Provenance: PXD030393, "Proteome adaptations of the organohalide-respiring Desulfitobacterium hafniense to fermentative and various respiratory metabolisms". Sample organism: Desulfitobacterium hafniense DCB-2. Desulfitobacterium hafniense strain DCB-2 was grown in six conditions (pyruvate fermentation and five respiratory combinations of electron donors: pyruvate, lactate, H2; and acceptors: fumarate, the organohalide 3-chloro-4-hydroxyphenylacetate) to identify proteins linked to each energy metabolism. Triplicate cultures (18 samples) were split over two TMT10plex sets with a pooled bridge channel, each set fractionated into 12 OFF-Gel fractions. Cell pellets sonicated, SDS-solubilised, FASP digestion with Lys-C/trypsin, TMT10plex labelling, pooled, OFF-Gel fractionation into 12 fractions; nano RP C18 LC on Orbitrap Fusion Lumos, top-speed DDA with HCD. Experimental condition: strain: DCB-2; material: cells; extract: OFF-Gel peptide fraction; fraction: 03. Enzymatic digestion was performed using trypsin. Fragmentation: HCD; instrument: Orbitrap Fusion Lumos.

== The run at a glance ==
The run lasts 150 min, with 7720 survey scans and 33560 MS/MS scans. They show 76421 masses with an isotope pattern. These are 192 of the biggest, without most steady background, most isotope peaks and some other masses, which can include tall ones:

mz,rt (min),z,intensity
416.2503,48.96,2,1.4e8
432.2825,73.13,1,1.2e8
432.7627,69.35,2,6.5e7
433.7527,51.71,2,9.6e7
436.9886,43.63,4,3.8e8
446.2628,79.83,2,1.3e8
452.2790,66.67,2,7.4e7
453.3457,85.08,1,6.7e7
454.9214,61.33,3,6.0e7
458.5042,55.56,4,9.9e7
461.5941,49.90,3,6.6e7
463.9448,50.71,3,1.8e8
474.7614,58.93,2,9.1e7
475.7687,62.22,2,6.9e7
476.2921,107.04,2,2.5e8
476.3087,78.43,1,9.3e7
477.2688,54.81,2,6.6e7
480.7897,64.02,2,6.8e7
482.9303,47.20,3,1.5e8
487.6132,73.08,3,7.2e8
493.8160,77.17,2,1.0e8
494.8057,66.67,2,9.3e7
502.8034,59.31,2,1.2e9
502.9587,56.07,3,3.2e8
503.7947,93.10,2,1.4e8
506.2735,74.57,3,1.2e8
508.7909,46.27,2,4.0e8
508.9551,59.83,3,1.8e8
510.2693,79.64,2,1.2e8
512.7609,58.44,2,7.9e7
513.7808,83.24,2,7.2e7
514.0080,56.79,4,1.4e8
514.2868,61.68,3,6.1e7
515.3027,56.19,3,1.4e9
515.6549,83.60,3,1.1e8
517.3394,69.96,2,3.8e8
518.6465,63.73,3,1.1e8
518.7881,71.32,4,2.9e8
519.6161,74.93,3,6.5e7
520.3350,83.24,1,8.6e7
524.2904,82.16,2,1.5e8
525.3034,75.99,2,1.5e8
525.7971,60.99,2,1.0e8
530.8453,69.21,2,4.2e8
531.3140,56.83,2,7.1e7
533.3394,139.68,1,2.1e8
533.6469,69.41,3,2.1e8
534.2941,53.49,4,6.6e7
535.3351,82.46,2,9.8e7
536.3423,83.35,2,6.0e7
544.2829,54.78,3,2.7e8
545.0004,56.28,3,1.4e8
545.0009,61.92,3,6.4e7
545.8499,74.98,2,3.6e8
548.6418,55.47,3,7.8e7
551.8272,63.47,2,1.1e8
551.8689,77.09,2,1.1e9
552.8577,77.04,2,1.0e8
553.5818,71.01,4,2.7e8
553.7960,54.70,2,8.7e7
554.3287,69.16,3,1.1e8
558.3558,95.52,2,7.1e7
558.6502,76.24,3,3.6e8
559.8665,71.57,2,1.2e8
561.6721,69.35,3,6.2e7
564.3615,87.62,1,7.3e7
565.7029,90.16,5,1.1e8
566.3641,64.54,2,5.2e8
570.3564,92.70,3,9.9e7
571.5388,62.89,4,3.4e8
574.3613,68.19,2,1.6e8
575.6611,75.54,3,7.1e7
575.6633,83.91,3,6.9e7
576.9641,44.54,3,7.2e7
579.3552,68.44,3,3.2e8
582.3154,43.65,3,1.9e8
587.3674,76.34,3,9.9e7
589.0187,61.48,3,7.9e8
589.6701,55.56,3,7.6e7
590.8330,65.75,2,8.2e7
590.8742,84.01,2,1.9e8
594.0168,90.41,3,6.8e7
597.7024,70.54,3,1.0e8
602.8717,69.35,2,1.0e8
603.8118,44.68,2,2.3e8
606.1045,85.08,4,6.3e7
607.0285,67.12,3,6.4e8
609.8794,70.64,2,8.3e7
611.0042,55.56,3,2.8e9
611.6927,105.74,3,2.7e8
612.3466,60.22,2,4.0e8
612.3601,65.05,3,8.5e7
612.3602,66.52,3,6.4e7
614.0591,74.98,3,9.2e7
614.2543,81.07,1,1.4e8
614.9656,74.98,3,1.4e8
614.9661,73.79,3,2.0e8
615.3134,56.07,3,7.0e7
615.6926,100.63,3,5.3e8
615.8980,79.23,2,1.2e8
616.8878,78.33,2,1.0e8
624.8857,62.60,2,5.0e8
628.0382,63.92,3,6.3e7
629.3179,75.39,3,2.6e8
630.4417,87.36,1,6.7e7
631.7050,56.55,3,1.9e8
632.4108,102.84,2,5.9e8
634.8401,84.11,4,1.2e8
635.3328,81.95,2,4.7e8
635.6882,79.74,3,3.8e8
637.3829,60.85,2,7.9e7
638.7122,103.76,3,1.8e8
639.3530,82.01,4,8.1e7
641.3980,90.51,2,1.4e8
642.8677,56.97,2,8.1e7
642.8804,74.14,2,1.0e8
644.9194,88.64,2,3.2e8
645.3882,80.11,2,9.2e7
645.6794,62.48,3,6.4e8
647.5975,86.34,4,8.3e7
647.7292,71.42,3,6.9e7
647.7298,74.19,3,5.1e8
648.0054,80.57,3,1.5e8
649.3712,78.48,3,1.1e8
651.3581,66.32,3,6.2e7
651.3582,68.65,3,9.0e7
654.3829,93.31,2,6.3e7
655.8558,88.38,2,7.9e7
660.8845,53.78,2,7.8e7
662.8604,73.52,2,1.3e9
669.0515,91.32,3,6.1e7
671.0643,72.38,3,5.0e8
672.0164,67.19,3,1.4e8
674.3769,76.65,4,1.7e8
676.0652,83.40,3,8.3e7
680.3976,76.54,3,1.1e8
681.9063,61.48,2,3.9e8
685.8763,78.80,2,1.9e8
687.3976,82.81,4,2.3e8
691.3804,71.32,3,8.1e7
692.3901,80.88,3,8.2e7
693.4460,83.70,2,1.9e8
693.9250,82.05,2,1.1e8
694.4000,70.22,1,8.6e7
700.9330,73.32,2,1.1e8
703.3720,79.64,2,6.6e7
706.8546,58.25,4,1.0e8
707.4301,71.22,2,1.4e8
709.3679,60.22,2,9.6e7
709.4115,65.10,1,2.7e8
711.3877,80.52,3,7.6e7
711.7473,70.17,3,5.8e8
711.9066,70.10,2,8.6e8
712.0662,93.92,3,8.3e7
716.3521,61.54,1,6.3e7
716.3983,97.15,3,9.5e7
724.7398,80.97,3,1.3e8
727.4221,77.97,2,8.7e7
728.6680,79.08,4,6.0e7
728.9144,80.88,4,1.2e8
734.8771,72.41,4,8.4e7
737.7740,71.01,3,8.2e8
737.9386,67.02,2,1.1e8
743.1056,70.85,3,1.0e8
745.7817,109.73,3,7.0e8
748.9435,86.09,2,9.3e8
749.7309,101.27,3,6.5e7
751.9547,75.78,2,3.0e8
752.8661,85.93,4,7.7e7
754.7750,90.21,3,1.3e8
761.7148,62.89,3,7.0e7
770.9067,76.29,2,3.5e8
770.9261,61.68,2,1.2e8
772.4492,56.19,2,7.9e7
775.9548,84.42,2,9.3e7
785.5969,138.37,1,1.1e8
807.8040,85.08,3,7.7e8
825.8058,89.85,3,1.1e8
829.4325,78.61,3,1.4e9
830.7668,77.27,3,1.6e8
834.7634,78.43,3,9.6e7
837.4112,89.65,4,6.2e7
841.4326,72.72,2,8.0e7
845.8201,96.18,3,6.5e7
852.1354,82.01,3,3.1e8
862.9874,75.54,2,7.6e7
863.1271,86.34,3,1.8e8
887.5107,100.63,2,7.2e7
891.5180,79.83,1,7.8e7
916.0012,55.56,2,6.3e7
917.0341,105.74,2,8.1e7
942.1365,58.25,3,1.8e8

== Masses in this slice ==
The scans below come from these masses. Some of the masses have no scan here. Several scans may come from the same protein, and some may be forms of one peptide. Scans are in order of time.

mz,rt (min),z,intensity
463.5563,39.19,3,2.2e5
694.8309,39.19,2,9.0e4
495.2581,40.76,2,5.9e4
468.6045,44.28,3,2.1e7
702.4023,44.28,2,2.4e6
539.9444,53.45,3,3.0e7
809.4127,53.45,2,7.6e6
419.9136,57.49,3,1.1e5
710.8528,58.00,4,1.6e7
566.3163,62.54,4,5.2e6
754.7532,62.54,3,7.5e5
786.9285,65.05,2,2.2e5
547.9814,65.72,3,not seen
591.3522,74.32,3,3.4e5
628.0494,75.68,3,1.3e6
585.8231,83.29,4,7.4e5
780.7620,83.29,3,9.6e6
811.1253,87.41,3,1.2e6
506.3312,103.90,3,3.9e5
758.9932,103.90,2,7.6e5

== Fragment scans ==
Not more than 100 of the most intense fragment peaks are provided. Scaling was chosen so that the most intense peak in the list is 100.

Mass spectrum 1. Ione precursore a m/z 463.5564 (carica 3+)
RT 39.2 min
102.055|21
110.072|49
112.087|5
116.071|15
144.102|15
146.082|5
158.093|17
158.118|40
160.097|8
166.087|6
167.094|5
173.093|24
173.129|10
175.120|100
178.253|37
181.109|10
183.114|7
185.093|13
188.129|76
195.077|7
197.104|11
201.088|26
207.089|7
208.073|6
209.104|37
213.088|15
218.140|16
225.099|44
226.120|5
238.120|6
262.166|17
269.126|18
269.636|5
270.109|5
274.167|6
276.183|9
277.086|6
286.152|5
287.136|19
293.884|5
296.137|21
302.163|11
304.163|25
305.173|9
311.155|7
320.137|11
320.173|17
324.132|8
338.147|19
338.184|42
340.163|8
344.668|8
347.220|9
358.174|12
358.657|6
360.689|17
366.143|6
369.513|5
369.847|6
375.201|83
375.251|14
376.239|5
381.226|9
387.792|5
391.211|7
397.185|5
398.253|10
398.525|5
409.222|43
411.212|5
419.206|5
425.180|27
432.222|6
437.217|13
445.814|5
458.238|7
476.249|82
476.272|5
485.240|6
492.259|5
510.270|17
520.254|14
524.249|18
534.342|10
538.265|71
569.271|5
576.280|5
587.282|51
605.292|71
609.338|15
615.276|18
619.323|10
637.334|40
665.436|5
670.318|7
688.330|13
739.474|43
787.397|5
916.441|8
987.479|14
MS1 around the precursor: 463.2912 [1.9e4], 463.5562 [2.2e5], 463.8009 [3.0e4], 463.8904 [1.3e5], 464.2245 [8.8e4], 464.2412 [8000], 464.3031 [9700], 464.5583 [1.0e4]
First choice: LSHAEVM[Oxidation]ETAER
Confidence: 99%
Alternative assignments: none in contention
Protein: Purine nucleoside phosphorylase (Dhaf_3448, B8FPN4)
Fragment assignments: 175.12: y1; 375.20: y3; 476.25: y4; 605.29: y5; 538.27: b5; 587.28: y5-H2O; 110.07: immonium H; 225.10: internal SH; 409.22: b4; 338.18: b3; 637.33: b6; 209.10: internal HA; 425.18: internal SHAE; 201.09: internal AE; 304.16: y2; 173.09: internal TA; 102.06: immonium E; 296.14: internal SHA; 287.14: y2-NH3; 338.15: internal HAE; 158.09: y1-NH3; 510.27: a5; 320.17: b3-H2O; 609.34: a6; 520.25: b5-H2O; 987.48: y9-CH4SO; 437.22: internal HAEV; 688.33: y6-CH4SO; 358.17: y3-NH3; 197.10: internal SH-CO; 320.14: internal HAE-H2O; 181.11: internal HA-CO; 619.32: b6-H2O; 173.13: a2; 381.23: a4; 916.44: y8-CH4SO; 458.24: y4-H2O; 207.09: internal SH-H2O; 183.11: b2-H2O; 391.21: b4-H2O; 277.09: internal M[Oxidation]E; 112.09: immonium R-NH3; 269.64: b5(2+); 787.40: y7-CH4SO; 286.15: y2-H2O

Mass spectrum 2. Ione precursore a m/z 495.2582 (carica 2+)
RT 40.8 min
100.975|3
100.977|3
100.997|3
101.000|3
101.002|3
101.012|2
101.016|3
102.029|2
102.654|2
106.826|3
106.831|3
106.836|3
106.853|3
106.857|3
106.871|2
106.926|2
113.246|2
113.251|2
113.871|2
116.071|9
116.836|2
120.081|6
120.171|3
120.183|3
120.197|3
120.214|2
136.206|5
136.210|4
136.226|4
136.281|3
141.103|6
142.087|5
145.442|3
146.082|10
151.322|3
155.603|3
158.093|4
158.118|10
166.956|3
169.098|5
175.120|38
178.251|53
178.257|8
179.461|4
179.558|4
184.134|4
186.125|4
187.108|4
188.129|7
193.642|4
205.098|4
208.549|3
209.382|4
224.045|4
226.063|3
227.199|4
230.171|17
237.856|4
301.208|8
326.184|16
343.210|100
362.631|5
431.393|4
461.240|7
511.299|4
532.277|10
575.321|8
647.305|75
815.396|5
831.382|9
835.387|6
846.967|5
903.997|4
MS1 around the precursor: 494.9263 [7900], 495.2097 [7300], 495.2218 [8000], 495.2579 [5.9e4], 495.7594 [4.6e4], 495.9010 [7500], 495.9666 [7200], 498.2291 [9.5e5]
First choice: [TMT6plex]-AC[Carbamidomethyl]ADPAR
Confidence: 80%
Alternative assignments: none in contention
Protein: Ribulose-phosphate 3-epimerase (rpe, B8FS70), if the peptide is right
Fragment assignments: 343.21: y3; 647.31: b4; 175.12: y1; 230.17: whole tag; 326.18: y3-NH3; 532.28: b3; 301.21: b1; 461.24: b2; 141.10: internal PA-CO; 169.10: internal PA; 815.40: b6; 158.09: y1-NH3

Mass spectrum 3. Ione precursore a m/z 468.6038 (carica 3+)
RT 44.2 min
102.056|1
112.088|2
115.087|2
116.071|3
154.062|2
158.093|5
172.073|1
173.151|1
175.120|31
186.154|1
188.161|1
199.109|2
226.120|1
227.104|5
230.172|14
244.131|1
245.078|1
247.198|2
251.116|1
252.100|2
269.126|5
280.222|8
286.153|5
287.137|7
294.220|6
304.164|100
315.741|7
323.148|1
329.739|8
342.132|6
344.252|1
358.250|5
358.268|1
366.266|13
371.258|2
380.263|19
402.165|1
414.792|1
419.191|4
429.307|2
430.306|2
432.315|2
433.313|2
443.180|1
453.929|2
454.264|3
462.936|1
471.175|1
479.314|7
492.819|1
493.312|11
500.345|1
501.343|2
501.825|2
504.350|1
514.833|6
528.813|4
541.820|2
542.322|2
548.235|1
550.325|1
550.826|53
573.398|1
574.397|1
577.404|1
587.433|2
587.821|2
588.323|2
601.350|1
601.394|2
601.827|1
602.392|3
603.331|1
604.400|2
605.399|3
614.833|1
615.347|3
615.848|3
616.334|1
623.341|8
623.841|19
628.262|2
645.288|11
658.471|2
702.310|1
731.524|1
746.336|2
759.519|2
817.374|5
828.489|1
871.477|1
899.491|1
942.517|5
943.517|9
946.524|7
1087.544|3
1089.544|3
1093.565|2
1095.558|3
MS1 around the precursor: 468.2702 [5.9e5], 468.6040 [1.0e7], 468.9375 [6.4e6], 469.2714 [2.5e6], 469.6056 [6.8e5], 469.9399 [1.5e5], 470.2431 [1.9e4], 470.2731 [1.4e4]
First choice: [TMT6plex]-K[TMT6plex]ATPEDER
Confidence: 99%
Alternative assignments: none in contention
Protein: PSP1 domain protein (Dhaf_0062, B8FY26)
Fragment assignments: 304.16: y2; 550.83: b6(2+); 175.12: y1; 380.26: b3(2+); 230.17: whole tag; 493.31: b5(2+); 645.29: y5; 329.74: b2(2+); 287.14: y2-NH3; 342.13: internal PED; 294.22: b1(2+); 158.09: y1-NH3; 817.37: y7; 227.10: internal PE; 286.15: y2-H2O; 419.19: y3; 615.85: b7(2+) isotope; 615.35: b7(2+); 759.52: b3; 628.26: y5-NH3; 542.32: b6-H2O(2+) isotope; 199.11: internal TP; 541.82: b6-H2O(2+); 371.26: b3-H2O(2+); 587.43: b1; 746.34: y6; 112.09: immonium R-NH3; 658.47: b2; 402.17: y3-NH3; 102.06: immonium E; 471.18: internal PEDE; 548.24: y4; 245.08: internal ED; 731.52: a3; 323.15: y5(2+); 443.18: internal TPED

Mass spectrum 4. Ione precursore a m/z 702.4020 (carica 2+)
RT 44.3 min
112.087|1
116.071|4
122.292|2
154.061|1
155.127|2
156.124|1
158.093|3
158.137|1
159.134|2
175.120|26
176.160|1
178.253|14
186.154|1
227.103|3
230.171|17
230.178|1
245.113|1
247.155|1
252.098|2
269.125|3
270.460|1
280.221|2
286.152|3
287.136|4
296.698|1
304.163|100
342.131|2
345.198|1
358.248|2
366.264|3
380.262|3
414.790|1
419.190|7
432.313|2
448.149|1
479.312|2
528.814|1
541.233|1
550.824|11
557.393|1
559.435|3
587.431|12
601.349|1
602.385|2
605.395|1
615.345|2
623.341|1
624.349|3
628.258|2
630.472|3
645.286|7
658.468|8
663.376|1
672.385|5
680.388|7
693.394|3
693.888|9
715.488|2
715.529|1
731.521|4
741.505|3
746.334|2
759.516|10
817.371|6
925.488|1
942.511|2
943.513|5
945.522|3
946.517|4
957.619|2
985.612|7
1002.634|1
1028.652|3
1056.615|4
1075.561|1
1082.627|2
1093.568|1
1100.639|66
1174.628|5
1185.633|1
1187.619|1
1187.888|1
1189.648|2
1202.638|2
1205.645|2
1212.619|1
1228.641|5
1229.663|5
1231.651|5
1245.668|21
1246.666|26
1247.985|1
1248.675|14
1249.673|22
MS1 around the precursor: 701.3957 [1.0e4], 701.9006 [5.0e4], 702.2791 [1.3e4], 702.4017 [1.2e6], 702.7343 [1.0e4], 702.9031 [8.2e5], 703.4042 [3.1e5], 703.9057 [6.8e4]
The same neutral mass as scan 3, in a different charge state and at about the same time. The peaks in common include that scan's b6(2+), b7(2+), y1, y2, y3, y5, y6 and y7.
First choice: [TMT6plex]-K[TMT6plex]ATPEDER
Confidence: 99%
Alternative assignments: none in contention
Protein: PSP1 domain protein (Dhaf_0062, B8FY26)
Fragment assignments: 304.16: y2; 1100.64: b6; 175.12: y1; 230.17: whole tag; 587.43: b1; 550.82: b6(2+); 759.52: b3; 693.89: precursor-NH3(2+); 658.47: b2; 985.61: b5; 645.29: y5; 419.19: y3; 817.37: y7; 287.14: y2-NH3; 731.52: a3; 693.39: precursor-H2O(2+); 286.15: y2-H2O; 559.44: a1; 630.47: a2; 741.51: b3-H2O; 227.10: internal PE; 158.09: y1-NH3; 746.33: y6; 615.35: b7(2+); 1082.63: b6-H2O; 342.13: internal PED; 957.62: a5; 628.26: y5-NH3; 112.09: immonium R-NH3

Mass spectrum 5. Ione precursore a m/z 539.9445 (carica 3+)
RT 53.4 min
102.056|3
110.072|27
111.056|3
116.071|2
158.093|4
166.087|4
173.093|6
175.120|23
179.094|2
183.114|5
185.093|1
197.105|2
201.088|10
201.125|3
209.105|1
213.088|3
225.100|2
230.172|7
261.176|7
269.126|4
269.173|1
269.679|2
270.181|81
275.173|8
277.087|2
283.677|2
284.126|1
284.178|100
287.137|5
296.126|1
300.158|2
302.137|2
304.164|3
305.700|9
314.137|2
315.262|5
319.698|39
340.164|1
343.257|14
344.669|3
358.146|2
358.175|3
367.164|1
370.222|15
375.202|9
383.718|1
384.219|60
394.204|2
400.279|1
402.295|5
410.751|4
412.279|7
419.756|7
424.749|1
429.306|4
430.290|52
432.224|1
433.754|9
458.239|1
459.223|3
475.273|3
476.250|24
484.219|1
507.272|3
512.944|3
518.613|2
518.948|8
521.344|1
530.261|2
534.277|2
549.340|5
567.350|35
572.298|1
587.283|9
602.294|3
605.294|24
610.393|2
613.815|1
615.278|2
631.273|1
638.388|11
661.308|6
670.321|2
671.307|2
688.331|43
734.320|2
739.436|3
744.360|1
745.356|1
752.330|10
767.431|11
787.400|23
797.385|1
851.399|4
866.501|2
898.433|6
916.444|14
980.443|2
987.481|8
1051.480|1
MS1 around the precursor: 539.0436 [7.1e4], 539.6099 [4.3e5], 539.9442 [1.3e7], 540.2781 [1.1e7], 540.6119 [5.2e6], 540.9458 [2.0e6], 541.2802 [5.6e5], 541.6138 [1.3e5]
Compared with scan 1, this peptide measures about 229.16 Da heavier. Recurring here: that scan's y1, y2, y3, y4 and y5. Shifted by that mass, divided by the ion's charge: that scan's b3 to 567.35, b4 to 638.39, b5 to 767.43, b5(2+) to 384.22, b6 to 866.50.
First choice: [TMT6plex]-LSHAEVM[Oxidation]ETAER
Confidence: 99%
Alternative assignments: none in contention
Protein: Purine nucleoside phosphorylase (Dhaf_3448, B8FPN4)
Fragment assignments: 284.18: b3(2+); 384.22: b5(2+); 430.29: b2; 688.33: y6-CH4SO; 319.70: b4(2+); 567.35: b3; 110.07: immonium H; 605.29: y5; 476.25: y4; 787.40: y7-CH4SO; 175.12: y1; 916.44: y8-CH4SO; 343.26: b1; 767.43: b5; 638.39: b4; 201.09: internal AE; 752.33: y6; 433.75: b6(2+); 587.28: y5-H2O; 375.20: y3; 987.48: y9-CH4SO; 275.17: b3-H2O(2+); 230.17: whole tag; 412.28: b2-H2O; 173.09: internal TA; 402.30: a2; 315.26: a1; 549.34: b3-H2O; 287.14: y2-NH3; 851.40: y7; 158.09: y1-NH3; 459.22: y4-NH3; 304.16: y2; 507.27: b7(2+); 358.18: y3-NH3; 739.44: a5; 102.06: immonium E; 980.44: y8; 610.39: a4; 518.61: precursor-CH4SO(3+); 277.09: internal M[Oxidation]E; 734.32: y6-H2O; 197.11: internal SH-CO; 225.10: internal SH; 866.50: b6; 300.16: internal AEV; 302.14: internal ETA; 458.24: y4-H2O; 209.11: internal HA; 424.75: b6-H2O(2+); 284.13: internal ETA-H2O; 1051.48: y9

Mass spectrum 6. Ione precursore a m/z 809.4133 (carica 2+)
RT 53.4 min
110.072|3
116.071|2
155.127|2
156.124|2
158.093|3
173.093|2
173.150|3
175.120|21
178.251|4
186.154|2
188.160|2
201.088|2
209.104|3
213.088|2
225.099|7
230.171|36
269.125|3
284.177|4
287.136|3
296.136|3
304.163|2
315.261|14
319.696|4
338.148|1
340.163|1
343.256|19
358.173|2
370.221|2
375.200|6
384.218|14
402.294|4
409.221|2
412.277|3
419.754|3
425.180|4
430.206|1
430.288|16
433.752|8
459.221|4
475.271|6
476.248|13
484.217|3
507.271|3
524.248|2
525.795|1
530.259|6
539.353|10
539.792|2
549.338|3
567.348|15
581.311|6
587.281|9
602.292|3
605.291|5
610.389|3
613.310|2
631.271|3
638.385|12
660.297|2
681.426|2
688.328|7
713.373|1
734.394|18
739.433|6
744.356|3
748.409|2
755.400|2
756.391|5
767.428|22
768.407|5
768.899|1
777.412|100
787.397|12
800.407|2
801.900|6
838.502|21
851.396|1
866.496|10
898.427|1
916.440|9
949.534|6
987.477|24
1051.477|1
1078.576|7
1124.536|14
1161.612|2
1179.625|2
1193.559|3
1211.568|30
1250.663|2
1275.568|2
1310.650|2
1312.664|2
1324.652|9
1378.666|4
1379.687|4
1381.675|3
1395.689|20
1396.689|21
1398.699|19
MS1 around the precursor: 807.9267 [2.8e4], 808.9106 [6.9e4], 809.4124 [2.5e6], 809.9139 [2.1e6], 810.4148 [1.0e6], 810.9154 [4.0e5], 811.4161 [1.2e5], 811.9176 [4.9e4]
Same neutral mass as scan 5, at another charge and at about the same time. The peaks in common include that scan's b7(2+), y1, y2, y3, y4, y5, y7 and y9.
First choice: [TMT6plex]-LSHAEVM[Oxidation]ETAER
Confidence: 99%
Alternative assignments: none in contention
Protein: Purine nucleoside phosphorylase (Dhaf_3448, B8FPN4)
Fragment assignments: 777.41: precursor-CH4SO(2+); 230.17: whole tag; 1211.57: y11-CH4SO; 987.48: y9-CH4SO; 767.43: b5; 838.50: a6; 175.12: y1; 343.26: b1; 430.29: b2; 567.35: b3; 315.26: a1; 1124.54: y10-CH4SO; 476.25: y4; 638.39: b4; 787.40: y7-CH4SO; 866.50: b6; 539.35: a3; 916.44: y8-CH4SO; 587.28: y5-H2O; 433.75: b6(2+); 688.33: y6-CH4SO; 1078.58: b8-CH4SO; 949.53: b7-CH4SO; 375.20: y3; 739.43: a5; 605.29: y5; 425.18: internal SHAE; 402.29: a2; 459.22: y4-NH3; 287.14: y2-NH3; 110.07: immonium H; 158.09: y1-NH3; 296.14: internal SHA; 507.27: b7(2+); 610.39: a4; 549.34: b3-H2O; 412.28: b2-H2O; 1275.57: y11; 358.17: y3-NH3; 613.31: b9-H2O(2+); 304.16: y2; 1250.66: b10-CH4SO; 1179.63: b9-CH4SO; 800.41: precursor-H2O(2+); 851.40: y7; 1051.48: y9; 338.15: internal HAE

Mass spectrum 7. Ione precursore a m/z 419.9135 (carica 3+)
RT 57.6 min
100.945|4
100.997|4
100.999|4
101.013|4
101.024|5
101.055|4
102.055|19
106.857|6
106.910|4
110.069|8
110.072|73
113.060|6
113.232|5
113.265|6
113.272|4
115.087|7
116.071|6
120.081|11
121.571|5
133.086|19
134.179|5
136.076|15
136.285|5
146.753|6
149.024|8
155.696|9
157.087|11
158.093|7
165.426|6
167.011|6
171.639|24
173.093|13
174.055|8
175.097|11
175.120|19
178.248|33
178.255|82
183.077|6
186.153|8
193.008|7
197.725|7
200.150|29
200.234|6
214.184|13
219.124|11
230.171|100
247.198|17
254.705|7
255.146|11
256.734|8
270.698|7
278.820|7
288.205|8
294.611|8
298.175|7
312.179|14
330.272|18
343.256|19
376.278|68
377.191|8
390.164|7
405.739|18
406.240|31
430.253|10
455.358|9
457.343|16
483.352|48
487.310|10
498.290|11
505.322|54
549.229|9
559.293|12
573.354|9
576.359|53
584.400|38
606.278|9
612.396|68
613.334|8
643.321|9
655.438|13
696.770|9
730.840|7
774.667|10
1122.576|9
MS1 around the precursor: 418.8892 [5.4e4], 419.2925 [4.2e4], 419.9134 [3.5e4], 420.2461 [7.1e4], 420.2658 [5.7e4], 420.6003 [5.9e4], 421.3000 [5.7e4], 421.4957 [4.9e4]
First choice: unassigned

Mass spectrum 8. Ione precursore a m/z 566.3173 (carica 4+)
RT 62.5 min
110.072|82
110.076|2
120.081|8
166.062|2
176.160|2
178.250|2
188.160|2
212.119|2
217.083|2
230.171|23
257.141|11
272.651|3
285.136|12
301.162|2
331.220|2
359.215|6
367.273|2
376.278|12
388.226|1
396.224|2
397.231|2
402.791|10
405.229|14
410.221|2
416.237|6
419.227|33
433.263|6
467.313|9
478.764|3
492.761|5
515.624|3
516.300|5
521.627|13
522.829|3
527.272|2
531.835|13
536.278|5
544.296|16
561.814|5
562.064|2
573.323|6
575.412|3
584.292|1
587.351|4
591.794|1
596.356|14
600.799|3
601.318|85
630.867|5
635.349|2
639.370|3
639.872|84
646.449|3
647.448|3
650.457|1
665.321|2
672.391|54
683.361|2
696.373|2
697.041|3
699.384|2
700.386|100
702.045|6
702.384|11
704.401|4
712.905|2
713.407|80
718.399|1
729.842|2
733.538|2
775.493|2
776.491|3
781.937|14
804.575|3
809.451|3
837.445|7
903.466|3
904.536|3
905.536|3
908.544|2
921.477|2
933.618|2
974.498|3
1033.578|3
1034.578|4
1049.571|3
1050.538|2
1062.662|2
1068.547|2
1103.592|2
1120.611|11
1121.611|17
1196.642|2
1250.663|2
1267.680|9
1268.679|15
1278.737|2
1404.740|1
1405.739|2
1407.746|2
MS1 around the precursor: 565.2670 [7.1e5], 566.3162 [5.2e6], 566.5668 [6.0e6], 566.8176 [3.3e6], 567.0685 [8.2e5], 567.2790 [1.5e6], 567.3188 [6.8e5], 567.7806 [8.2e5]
First choice: [TMT6plex]-EGQGVHFSEEEAK[TMT6plex]K[TMT6plex]
Confidence: 99%
Alternative assignments: none in contention
Protein: Arginine biosynthesis bifunctional protein ArgJ (argJ, B8FWU8)
Fragment assignments: 700.39: b5; 601.32: b4; 639.87: y7(2+); 110.07: immonium H; 713.41: y8(2+); 672.39: a5; 419.23: b6(2+); 230.17: whole tag; 544.30: b3; 781.94: y9(2+); 596.36: y6(2+); 531.84: y5(2+); 521.63: y9(3+); 376.28: y1; 285.14: internal HF; 257.14: internal HF-CO; 402.79: y3(2+); 467.31: y4(2+); 120.08: immonium F; 837.45: b6; 573.32: a4; 416.24: b2; 359.22: b1; 561.81: precursor-H2O(4+); 516.30: a3; 492.76: b7(2+); 630.87: y7-H2O(2+); 536.28: b8(2+); 704.40: y8-H2O(2+); 587.35: y6-H2O(2+); 600.80: b9(2+); 804.58: y3; 809.45: a6; 522.83: y5-H2O(2+); 367.27: y2(2+); 665.32: b10(2+); 331.22: a1; 729.84: b11(2+); 410.22: b6-H2O(2+); 635.35: y13(3+); 1278.74: y7; 527.27: b3-NH3; 562.06: precursor-NH3(4+); 933.62: y4; 733.54: y2; 217.08: internal SE; 1062.66: y5; 683.36: b5-NH3; 591.79: b9-H2O(2+); 584.29: b4-NH3

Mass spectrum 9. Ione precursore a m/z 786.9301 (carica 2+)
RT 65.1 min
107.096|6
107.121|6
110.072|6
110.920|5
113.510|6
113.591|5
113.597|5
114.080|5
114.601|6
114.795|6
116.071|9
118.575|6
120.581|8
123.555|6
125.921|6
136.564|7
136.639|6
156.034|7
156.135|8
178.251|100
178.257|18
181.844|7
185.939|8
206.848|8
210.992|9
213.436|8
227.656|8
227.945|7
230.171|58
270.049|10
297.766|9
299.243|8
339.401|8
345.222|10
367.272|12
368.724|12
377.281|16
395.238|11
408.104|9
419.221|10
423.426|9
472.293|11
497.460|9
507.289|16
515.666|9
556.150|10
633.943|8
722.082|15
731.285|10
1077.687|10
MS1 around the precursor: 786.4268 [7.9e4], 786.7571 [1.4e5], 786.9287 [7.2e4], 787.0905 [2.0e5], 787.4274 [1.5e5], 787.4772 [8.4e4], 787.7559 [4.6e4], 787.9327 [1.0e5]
First choice: unassigned

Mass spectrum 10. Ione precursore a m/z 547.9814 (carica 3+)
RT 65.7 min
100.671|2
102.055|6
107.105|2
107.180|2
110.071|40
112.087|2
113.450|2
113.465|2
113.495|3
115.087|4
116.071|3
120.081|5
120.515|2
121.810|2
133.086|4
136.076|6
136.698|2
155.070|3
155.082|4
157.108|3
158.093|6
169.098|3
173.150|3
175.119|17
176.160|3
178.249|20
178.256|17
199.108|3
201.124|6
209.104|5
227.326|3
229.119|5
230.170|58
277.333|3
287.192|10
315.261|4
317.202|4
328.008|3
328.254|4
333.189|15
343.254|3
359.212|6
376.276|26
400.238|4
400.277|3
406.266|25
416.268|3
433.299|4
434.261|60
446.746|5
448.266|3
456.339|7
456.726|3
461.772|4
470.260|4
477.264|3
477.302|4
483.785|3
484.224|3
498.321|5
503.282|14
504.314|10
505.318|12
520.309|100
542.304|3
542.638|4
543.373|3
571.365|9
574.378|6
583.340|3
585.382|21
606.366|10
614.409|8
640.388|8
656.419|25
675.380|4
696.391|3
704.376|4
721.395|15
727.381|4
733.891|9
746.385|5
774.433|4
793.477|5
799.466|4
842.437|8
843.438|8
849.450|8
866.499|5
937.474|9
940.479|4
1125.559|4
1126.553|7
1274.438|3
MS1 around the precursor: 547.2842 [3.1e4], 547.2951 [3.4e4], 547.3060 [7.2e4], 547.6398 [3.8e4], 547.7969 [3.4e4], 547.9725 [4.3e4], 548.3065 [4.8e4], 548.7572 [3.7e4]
First choice: [TMT6plex]-LLEAHQDTEK[TMT6plex]
Confidence: 99%
Alternative assignments: none in contention
Protein: Flagellar FliJ protein (Dhaf_4146, B8FTR2)
Fragment assignments: 230.17: whole tag; 110.07: immonium H; 376.28: y1; 656.42: b4; 585.38: b3; 721.40: y4; 505.32: y2; 606.37: y3; 849.45: y5; 456.34: b2; 102.06: immonium E; 793.48: b5; 542.64: precursor-NH3(3+) isotope; 315.26: a1; 343.25: b1; 542.30: precursor-NH3(3+)

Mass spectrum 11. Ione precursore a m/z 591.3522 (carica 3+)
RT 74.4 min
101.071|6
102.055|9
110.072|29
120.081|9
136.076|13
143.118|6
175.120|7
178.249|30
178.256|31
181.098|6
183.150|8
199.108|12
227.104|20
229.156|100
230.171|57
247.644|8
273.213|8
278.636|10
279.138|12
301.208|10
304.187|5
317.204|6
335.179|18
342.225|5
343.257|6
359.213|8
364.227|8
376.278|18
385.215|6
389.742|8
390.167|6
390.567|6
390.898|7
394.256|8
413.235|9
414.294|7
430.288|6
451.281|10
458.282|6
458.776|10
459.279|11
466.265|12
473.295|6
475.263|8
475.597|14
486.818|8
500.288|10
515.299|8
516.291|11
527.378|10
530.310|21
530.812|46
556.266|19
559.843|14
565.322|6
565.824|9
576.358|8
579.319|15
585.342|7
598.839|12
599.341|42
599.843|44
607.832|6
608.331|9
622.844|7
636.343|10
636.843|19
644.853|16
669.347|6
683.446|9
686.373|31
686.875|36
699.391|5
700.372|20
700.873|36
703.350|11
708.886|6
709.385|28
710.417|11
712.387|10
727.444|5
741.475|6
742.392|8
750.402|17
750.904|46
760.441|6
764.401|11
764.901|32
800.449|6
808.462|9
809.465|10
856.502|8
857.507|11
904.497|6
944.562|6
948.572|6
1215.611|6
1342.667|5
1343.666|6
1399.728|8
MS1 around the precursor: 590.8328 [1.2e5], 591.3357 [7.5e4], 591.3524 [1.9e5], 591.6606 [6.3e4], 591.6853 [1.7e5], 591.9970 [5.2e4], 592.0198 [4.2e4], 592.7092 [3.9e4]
First choice: [TMT6plex]-ALLVDDESPARK[TMT6plex]
Confidence: 90%
Alternative assignments: none in contention
Protein: Stage 0 sporulation protein A homolog (Dhaf_4408, B8FVL1)
Fragment assignments: 230.17: whole tag; 376.28: y1; 516.29: y7(2+); 459.28: y6(2+) isotope; 458.78: y6(2+); 301.21: b1; 527.38: b3; 102.06: immonium E; 683.45: y4-NH3; 394.26: y5(2+); 273.21: a1; 856.50: b6; 414.29: b2; 741.48: b5; 342.23: y4-NH3(2+)

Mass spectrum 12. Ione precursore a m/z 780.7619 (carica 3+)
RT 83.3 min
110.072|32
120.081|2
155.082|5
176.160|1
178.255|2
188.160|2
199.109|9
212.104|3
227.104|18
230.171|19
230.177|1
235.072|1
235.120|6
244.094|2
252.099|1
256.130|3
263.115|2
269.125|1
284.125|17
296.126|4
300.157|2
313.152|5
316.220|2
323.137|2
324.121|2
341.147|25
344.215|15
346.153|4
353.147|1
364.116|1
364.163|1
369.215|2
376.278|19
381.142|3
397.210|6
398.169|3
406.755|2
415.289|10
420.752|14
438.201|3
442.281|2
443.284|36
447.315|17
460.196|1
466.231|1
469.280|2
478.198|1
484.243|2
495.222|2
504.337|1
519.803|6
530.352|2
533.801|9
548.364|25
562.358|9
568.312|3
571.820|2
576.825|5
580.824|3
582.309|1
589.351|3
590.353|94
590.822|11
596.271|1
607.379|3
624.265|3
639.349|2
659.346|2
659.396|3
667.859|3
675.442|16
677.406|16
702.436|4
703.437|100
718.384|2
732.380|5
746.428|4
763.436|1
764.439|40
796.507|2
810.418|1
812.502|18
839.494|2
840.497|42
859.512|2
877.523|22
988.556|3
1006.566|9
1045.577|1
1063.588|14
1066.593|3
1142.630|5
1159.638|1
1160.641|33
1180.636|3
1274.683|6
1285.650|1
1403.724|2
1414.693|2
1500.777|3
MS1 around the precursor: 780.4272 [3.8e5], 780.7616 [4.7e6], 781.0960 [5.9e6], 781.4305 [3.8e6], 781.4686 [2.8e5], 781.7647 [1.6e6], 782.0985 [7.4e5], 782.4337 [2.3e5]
First choice: [TMT6plex]-NVFIHPENPGELSETAK[TMT6plex]
Confidence: 99%
Alternative assignments: none in contention
Protein: Glutamine synthetase (Dhaf_0994, B8FYG7)
Fragment assignments: 703.44: b4; 590.35: b3; 840.50: b5; 764.44: y5; 443.28: b2; 1160.64: y9; 110.07: immonium H; 548.36: y3; 341.15: internal PEN; 877.52: y6; 376.28: y1; 230.17: whole tag; 812.50: a5; 227.10: internal PE; 447.32: y2; 284.13: internal PGE; 677.41: y4; 675.44: a4; 344.22: b1; 420.75: b5(2+); 1063.59: y8; 590.82: b8(2+); 415.29: a2; 199.11: internal PE-CO; 533.80: b7(2+); 1006.57: y7; 562.36: a3; 235.12: internal HP; 397.21: internal PGEL; 1274.68: y10; 1142.63: y9-H2O; 732.38: b11(2+); 155.08: internal PG; 346.15: internal HPE-H2O; 746.43: y5-H2O; 1500.78: y12; 1180.64: b8; 438.20: internal PENP; 398.17: internal ENPG; 624.27: internal PENPGE; 667.86: b10(2+); 212.10: internal NP; 988.56: y7-H2O; 659.40: y4-H2O; 580.82: y9(2+); 1066.59: b7; 120.08: immonium F; 659.35: b10-NH3(2+); 859.51: y6-H2O; 1403.72: y11; 316.22: a1; 323.14: internal PEN-H2O; 484.24: internal PGELS; 495.22: internal PENPG; 469.28: b6(2+); 639.35: b9(2+); 300.16: internal GEL; 571.82: y9-H2O(2+); 244.09: internal EN; 530.35: y3-H2O; 1045.58: y8-H2O; 582.31: b8-NH3(2+); 364.16: internal HPE; 810.42: y13-H2O(2+); 269.13: internal NPG

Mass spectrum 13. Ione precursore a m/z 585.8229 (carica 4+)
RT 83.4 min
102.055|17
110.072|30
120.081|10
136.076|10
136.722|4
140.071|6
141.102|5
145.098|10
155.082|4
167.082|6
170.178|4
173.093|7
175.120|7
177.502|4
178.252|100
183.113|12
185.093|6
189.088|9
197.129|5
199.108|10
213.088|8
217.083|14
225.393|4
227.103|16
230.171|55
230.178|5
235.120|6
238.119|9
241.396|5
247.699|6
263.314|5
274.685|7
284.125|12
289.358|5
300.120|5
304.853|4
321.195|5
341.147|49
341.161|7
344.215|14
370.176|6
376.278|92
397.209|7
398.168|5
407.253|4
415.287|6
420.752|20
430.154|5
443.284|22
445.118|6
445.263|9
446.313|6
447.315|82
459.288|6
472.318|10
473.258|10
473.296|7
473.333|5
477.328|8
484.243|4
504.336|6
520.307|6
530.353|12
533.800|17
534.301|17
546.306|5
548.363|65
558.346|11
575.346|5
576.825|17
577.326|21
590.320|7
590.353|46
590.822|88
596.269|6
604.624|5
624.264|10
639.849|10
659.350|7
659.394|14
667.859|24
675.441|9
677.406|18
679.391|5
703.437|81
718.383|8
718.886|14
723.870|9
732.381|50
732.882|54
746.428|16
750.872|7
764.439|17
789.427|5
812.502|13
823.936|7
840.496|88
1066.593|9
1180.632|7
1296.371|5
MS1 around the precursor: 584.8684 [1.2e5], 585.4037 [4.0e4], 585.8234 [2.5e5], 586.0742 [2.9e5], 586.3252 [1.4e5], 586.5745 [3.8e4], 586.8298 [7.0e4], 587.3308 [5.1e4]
Same neutral mass as scan 12, at another charge and at about the same time. Shared peaks include scan 12's b8(2+), b10(2+), b11(2+), y1, y2, y3, y4 and y5.
First choice: [TMT6plex]-NVFIHPENPGELSETAK[TMT6plex]
Confidence: 99%
Alternative assignments: none in contention
Protein: Glutamine synthetase (Dhaf_0994, B8FYG7)
Fragment assignments: 376.28: y1; 590.82: b8(2+); 840.50: b5; 447.32: y2; 703.44: b4; 548.36: y3; 230.17: whole tag; 732.88: b11(2+) isotope; 732.38: b11(2+); 341.15: internal PEN; 590.35: b3; 110.07: immonium H; 667.86: b10(2+); 443.28: b2; 420.75: b5(2+); 677.41: y4; 534.30: b7(2+) isotope; 102.06: immonium E; 533.80: b7(2+); 764.44: y5; 227.10: internal PE; 746.43: y5-H2O; 344.22: b1; 659.39: y4-H2O; 217.08: internal SE; 812.50: a5; 530.35: y3-H2O; 284.13: internal PGE; 624.26: internal PENPGE; 145.10: internal TA-CO; 120.08: immonium F; 199.11: internal PE-CO; 675.44: a4; 189.09: internal SE-CO; 723.87: b11-NH3(2+); 1066.59: b7; 1180.63: b8; 173.09: internal TA; 274.69: y3(2+); 397.21: internal PGEL; 659.35: b10-NH3(2+); 235.12: internal HP; 415.29: a2; 398.17: internal ENPG; 155.08: internal PG; 484.24: internal PGELS

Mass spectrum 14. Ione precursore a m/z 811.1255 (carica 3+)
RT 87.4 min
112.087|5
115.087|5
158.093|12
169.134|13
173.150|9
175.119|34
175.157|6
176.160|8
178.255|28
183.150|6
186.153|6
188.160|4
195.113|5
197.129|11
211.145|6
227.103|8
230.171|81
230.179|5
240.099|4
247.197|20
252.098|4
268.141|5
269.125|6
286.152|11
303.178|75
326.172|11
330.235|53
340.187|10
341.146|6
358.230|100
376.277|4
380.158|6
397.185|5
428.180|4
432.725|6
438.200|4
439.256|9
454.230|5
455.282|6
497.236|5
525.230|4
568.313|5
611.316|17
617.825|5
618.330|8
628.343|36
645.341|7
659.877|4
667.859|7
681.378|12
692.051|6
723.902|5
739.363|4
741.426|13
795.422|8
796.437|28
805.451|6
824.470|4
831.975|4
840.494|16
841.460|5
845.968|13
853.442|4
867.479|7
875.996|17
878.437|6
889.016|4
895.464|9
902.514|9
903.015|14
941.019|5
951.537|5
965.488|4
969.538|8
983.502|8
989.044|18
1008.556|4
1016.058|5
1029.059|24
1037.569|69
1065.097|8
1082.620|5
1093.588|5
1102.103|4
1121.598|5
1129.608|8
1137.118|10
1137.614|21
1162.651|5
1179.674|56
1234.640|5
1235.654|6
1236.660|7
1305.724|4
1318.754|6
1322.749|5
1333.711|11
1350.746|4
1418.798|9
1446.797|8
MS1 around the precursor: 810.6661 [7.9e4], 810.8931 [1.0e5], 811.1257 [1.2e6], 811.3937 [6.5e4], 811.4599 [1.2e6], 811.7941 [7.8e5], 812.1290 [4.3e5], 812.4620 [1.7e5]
First choice: [TMT6plex]-QPPENSTIRPLEVIPVEQR
Confidence: 99%
Alternative assignments: none in contention
Protein: Stage 0 sporulation protein A homolog (Dhaf_4408, B8FVL1)
Fragment assignments: 358.23: b1; 230.17: whole tag; 303.18: y2; 1037.57: y18(2+); 1179.67: y10; 330.24: a1; 628.34: y5; 175.12: y1; 796.44: b12(2+); 1029.06: y18-NH3(2+); 989.04: y17(2+); 611.32: y5-NH3; 876.00: y15(2+); 840.49: y7; 903.02: b14(2+) isotope; 741.43: y6; 845.97: b13(2+); 169.13: internal PV-CO; 681.38: b4; 158.09: y1-NH3; 197.13: internal PV; 286.15: y2-NH3; 326.17: internal PVE; 340.19: internal PLE; 439.26: internal PLEV; 902.51: b14(2+); 969.54: y8; 618.33: b9-NH3(2+); 227.10: internal PE; 983.50: b7; 1065.10: b17(2+); 795.42: b5; 1236.66: b9-NH3 isotope; 867.48: y15-NH3(2+); 692.05: y18(3+); 211.15: internal PL; 183.15: internal PL-CO; 1318.75: y11-NH3; 341.15: internal PEN; 455.28: b2; 805.45: precursor-NH3(3+); 1235.65: b9-NH3; 454.23: internal PVEQ; 1162.65: y10-NH3; 1082.62: y9; 195.11: internal PP; 112.09: immonium R-NH3; 438.20: internal PPEN; 965.49: b7-H2O; 428.18: internal PENS; 525.23: internal PPENS; 659.88: y11-NH3(2+)

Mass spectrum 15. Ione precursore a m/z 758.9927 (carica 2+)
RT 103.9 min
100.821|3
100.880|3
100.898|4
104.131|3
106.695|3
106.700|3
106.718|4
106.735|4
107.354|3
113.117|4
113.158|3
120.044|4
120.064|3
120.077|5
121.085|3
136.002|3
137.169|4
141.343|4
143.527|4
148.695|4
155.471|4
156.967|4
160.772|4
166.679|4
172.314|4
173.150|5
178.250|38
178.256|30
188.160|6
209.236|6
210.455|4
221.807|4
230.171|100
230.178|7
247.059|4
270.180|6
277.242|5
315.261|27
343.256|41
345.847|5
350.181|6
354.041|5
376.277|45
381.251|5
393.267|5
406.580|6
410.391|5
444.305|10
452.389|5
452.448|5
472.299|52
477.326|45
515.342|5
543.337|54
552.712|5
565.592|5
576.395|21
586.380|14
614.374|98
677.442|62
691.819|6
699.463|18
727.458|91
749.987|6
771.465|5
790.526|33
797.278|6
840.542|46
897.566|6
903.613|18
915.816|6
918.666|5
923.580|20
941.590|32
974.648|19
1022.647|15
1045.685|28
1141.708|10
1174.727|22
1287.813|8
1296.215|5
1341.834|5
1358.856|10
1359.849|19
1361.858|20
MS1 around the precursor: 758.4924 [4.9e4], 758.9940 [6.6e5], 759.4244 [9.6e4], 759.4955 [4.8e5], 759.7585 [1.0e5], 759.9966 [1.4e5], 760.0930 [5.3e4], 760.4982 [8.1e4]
First choice: [TMT6plex]-LEAALITVTK[TMT6plex]
Confidence: 99%
Alternative assignments: none in contention
Protein: Xanthine dehydrogenase (Dhaf_3138, B8G0A0)
Fragment assignments: 230.17: whole tag; 614.37: b4; 727.46: b5; 677.44: y4; 543.34: b3; 472.30: b2; 840.54: b6; 477.33: y2; 376.28: y1; 343.26: b1; 790.53: y5; 941.59: b7; 1045.69: y8; 315.26: a1; 1174.73: y9; 576.40: y3; 923.58: b7-H2O; 974.65: y7; 699.46: a5; 903.61: y6; 1022.65: b8-H2O; 586.38: a4; 444.31: a2; 1141.71: b9; 749.99: precursor-H2O(2+); 515.34: a3

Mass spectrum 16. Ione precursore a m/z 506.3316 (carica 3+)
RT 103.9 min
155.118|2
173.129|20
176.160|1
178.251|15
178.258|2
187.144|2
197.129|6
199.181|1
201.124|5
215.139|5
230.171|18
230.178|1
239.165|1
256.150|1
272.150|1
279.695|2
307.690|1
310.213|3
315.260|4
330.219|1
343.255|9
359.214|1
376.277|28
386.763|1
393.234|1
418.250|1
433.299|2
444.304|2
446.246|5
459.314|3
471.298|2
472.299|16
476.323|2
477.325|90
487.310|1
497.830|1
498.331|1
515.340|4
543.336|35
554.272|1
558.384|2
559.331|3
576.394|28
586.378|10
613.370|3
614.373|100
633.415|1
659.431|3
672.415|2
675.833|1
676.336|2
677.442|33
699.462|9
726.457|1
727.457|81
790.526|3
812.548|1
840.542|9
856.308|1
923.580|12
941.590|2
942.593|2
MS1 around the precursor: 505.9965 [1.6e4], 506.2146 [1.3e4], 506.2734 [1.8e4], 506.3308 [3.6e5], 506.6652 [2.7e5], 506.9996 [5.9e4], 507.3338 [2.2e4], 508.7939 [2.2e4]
The same neutral mass as scan 15, in a different charge state and at about the same time. Shared peaks include scan 15's b5, b6, b7, y1, y2, y3, y4 and y5.
First choice: [TMT6plex]-LEAALITVTK[TMT6plex]
Confidence: 99%
Alternative assignments: none in contention
Protein: Xanthine dehydrogenase (Dhaf_3138, B8G0A0)
Fragment assignments: 614.37: b4; 477.33: y2; 727.46: b5; 543.34: b3; 677.44: y4; 576.39: y3; 376.28: y1; 173.13: internal TV-CO; 230.17: whole tag; 472.30: b2; 923.58: b7-H2O; 586.38: a4; 699.46: a5; 343.26: b1; 840.54: b6; 197.13: internal IT-H2O; 201.12: internal TV; 215.14: internal IT; 315.26: a1; 515.34: a3; 659.43: y4-H2O; 790.53: y5; 459.31: y2-H2O; 942.59: b7 isotope; 941.59: b7; 279.70: y3-H2O(2+); 558.38: y3-H2O; 444.30: a2; 187.14: internal IT-CO; 812.55: a6; 330.22: y4-H2O(2+); 239.17: y2(2+); 386.76: y5-H2O(2+)

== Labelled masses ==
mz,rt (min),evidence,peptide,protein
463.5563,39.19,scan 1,LSHAEVM[Oxidation]ETAER,Purine nucleoside phosphorylase (B8FPN4)
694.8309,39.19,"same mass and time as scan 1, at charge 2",LSHAEVM[Oxidation]ETAER,Purine nucleoside phosphorylase (B8FPN4)
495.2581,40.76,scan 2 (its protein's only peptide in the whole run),[TMT6plex]-AC[Carbamidomethyl]ADPAR (uncertain),"rpe, if the peptide is right (rests on one peptide)"
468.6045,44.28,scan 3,[TMT6plex]-K[TMT6plex]ATPEDER,PSP1 domain protein (B8FY26)
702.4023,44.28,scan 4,[TMT6plex]-K[TMT6plex]ATPEDER,PSP1 domain protein (B8FY26)
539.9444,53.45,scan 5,[TMT6plex]-LSHAEVM[Oxidation]ETAER,Purine nucleoside phosphorylase (B8FPN4)
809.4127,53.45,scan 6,[TMT6plex]-LSHAEVM[Oxidation]ETAER,Purine nucleoside phosphorylase (B8FPN4)
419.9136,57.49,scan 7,unknown,-
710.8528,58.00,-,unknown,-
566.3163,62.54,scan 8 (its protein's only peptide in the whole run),[TMT6plex]-EGQGVHFSEEEAK[TMT6plex]K[TMT6plex],argJ (rests on one peptide)
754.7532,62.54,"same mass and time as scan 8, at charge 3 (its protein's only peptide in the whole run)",[TMT6plex]-EGQGVHFSEEEAK[TMT6plex]K[TMT6plex],argJ (rests on one peptide)
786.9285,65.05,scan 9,unknown,-
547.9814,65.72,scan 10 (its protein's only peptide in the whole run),[TMT6plex]-LLEAHQDTEK[TMT6plex],Flagellar FliJ protein (B8FTR2) (rests on one peptide)
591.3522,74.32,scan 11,[TMT6plex]-ALLVDDESPARK[TMT6plex],Stage 0 sporulation protein A homolog (B8FVL1)
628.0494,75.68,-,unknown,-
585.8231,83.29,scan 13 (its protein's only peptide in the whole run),[TMT6plex]-NVFIHPENPGELSETAK[TMT6plex],Glutamine synthetase (B8FYG7) (rests on one peptide)
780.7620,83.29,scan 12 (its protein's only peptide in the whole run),[TMT6plex]-NVFIHPENPGELSETAK[TMT6plex],Glutamine synthetase (B8FYG7) (rests on one peptide)
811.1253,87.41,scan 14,[TMT6plex]-QPPENSTIRPLEVIPVEQR,Stage 0 sporulation protein A homolog (B8FVL1)
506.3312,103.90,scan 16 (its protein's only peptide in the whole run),[TMT6plex]-LEAALITVTK[TMT6plex],Xanthine dehydrogenase (B8G0A0) (rests on one peptide)
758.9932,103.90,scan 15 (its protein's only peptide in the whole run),[TMT6plex]-LEAALITVTK[TMT6plex],Xanthine dehydrogenase (B8G0A0) (rests on one peptide)

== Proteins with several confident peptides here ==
- Scans 11 and 14: 2 peptides of Stage 0 sporulation protein A homolog (Dhaf_4408, B8FVL1). These scans cover residues 5-16 and 149-167 of its 268 residues.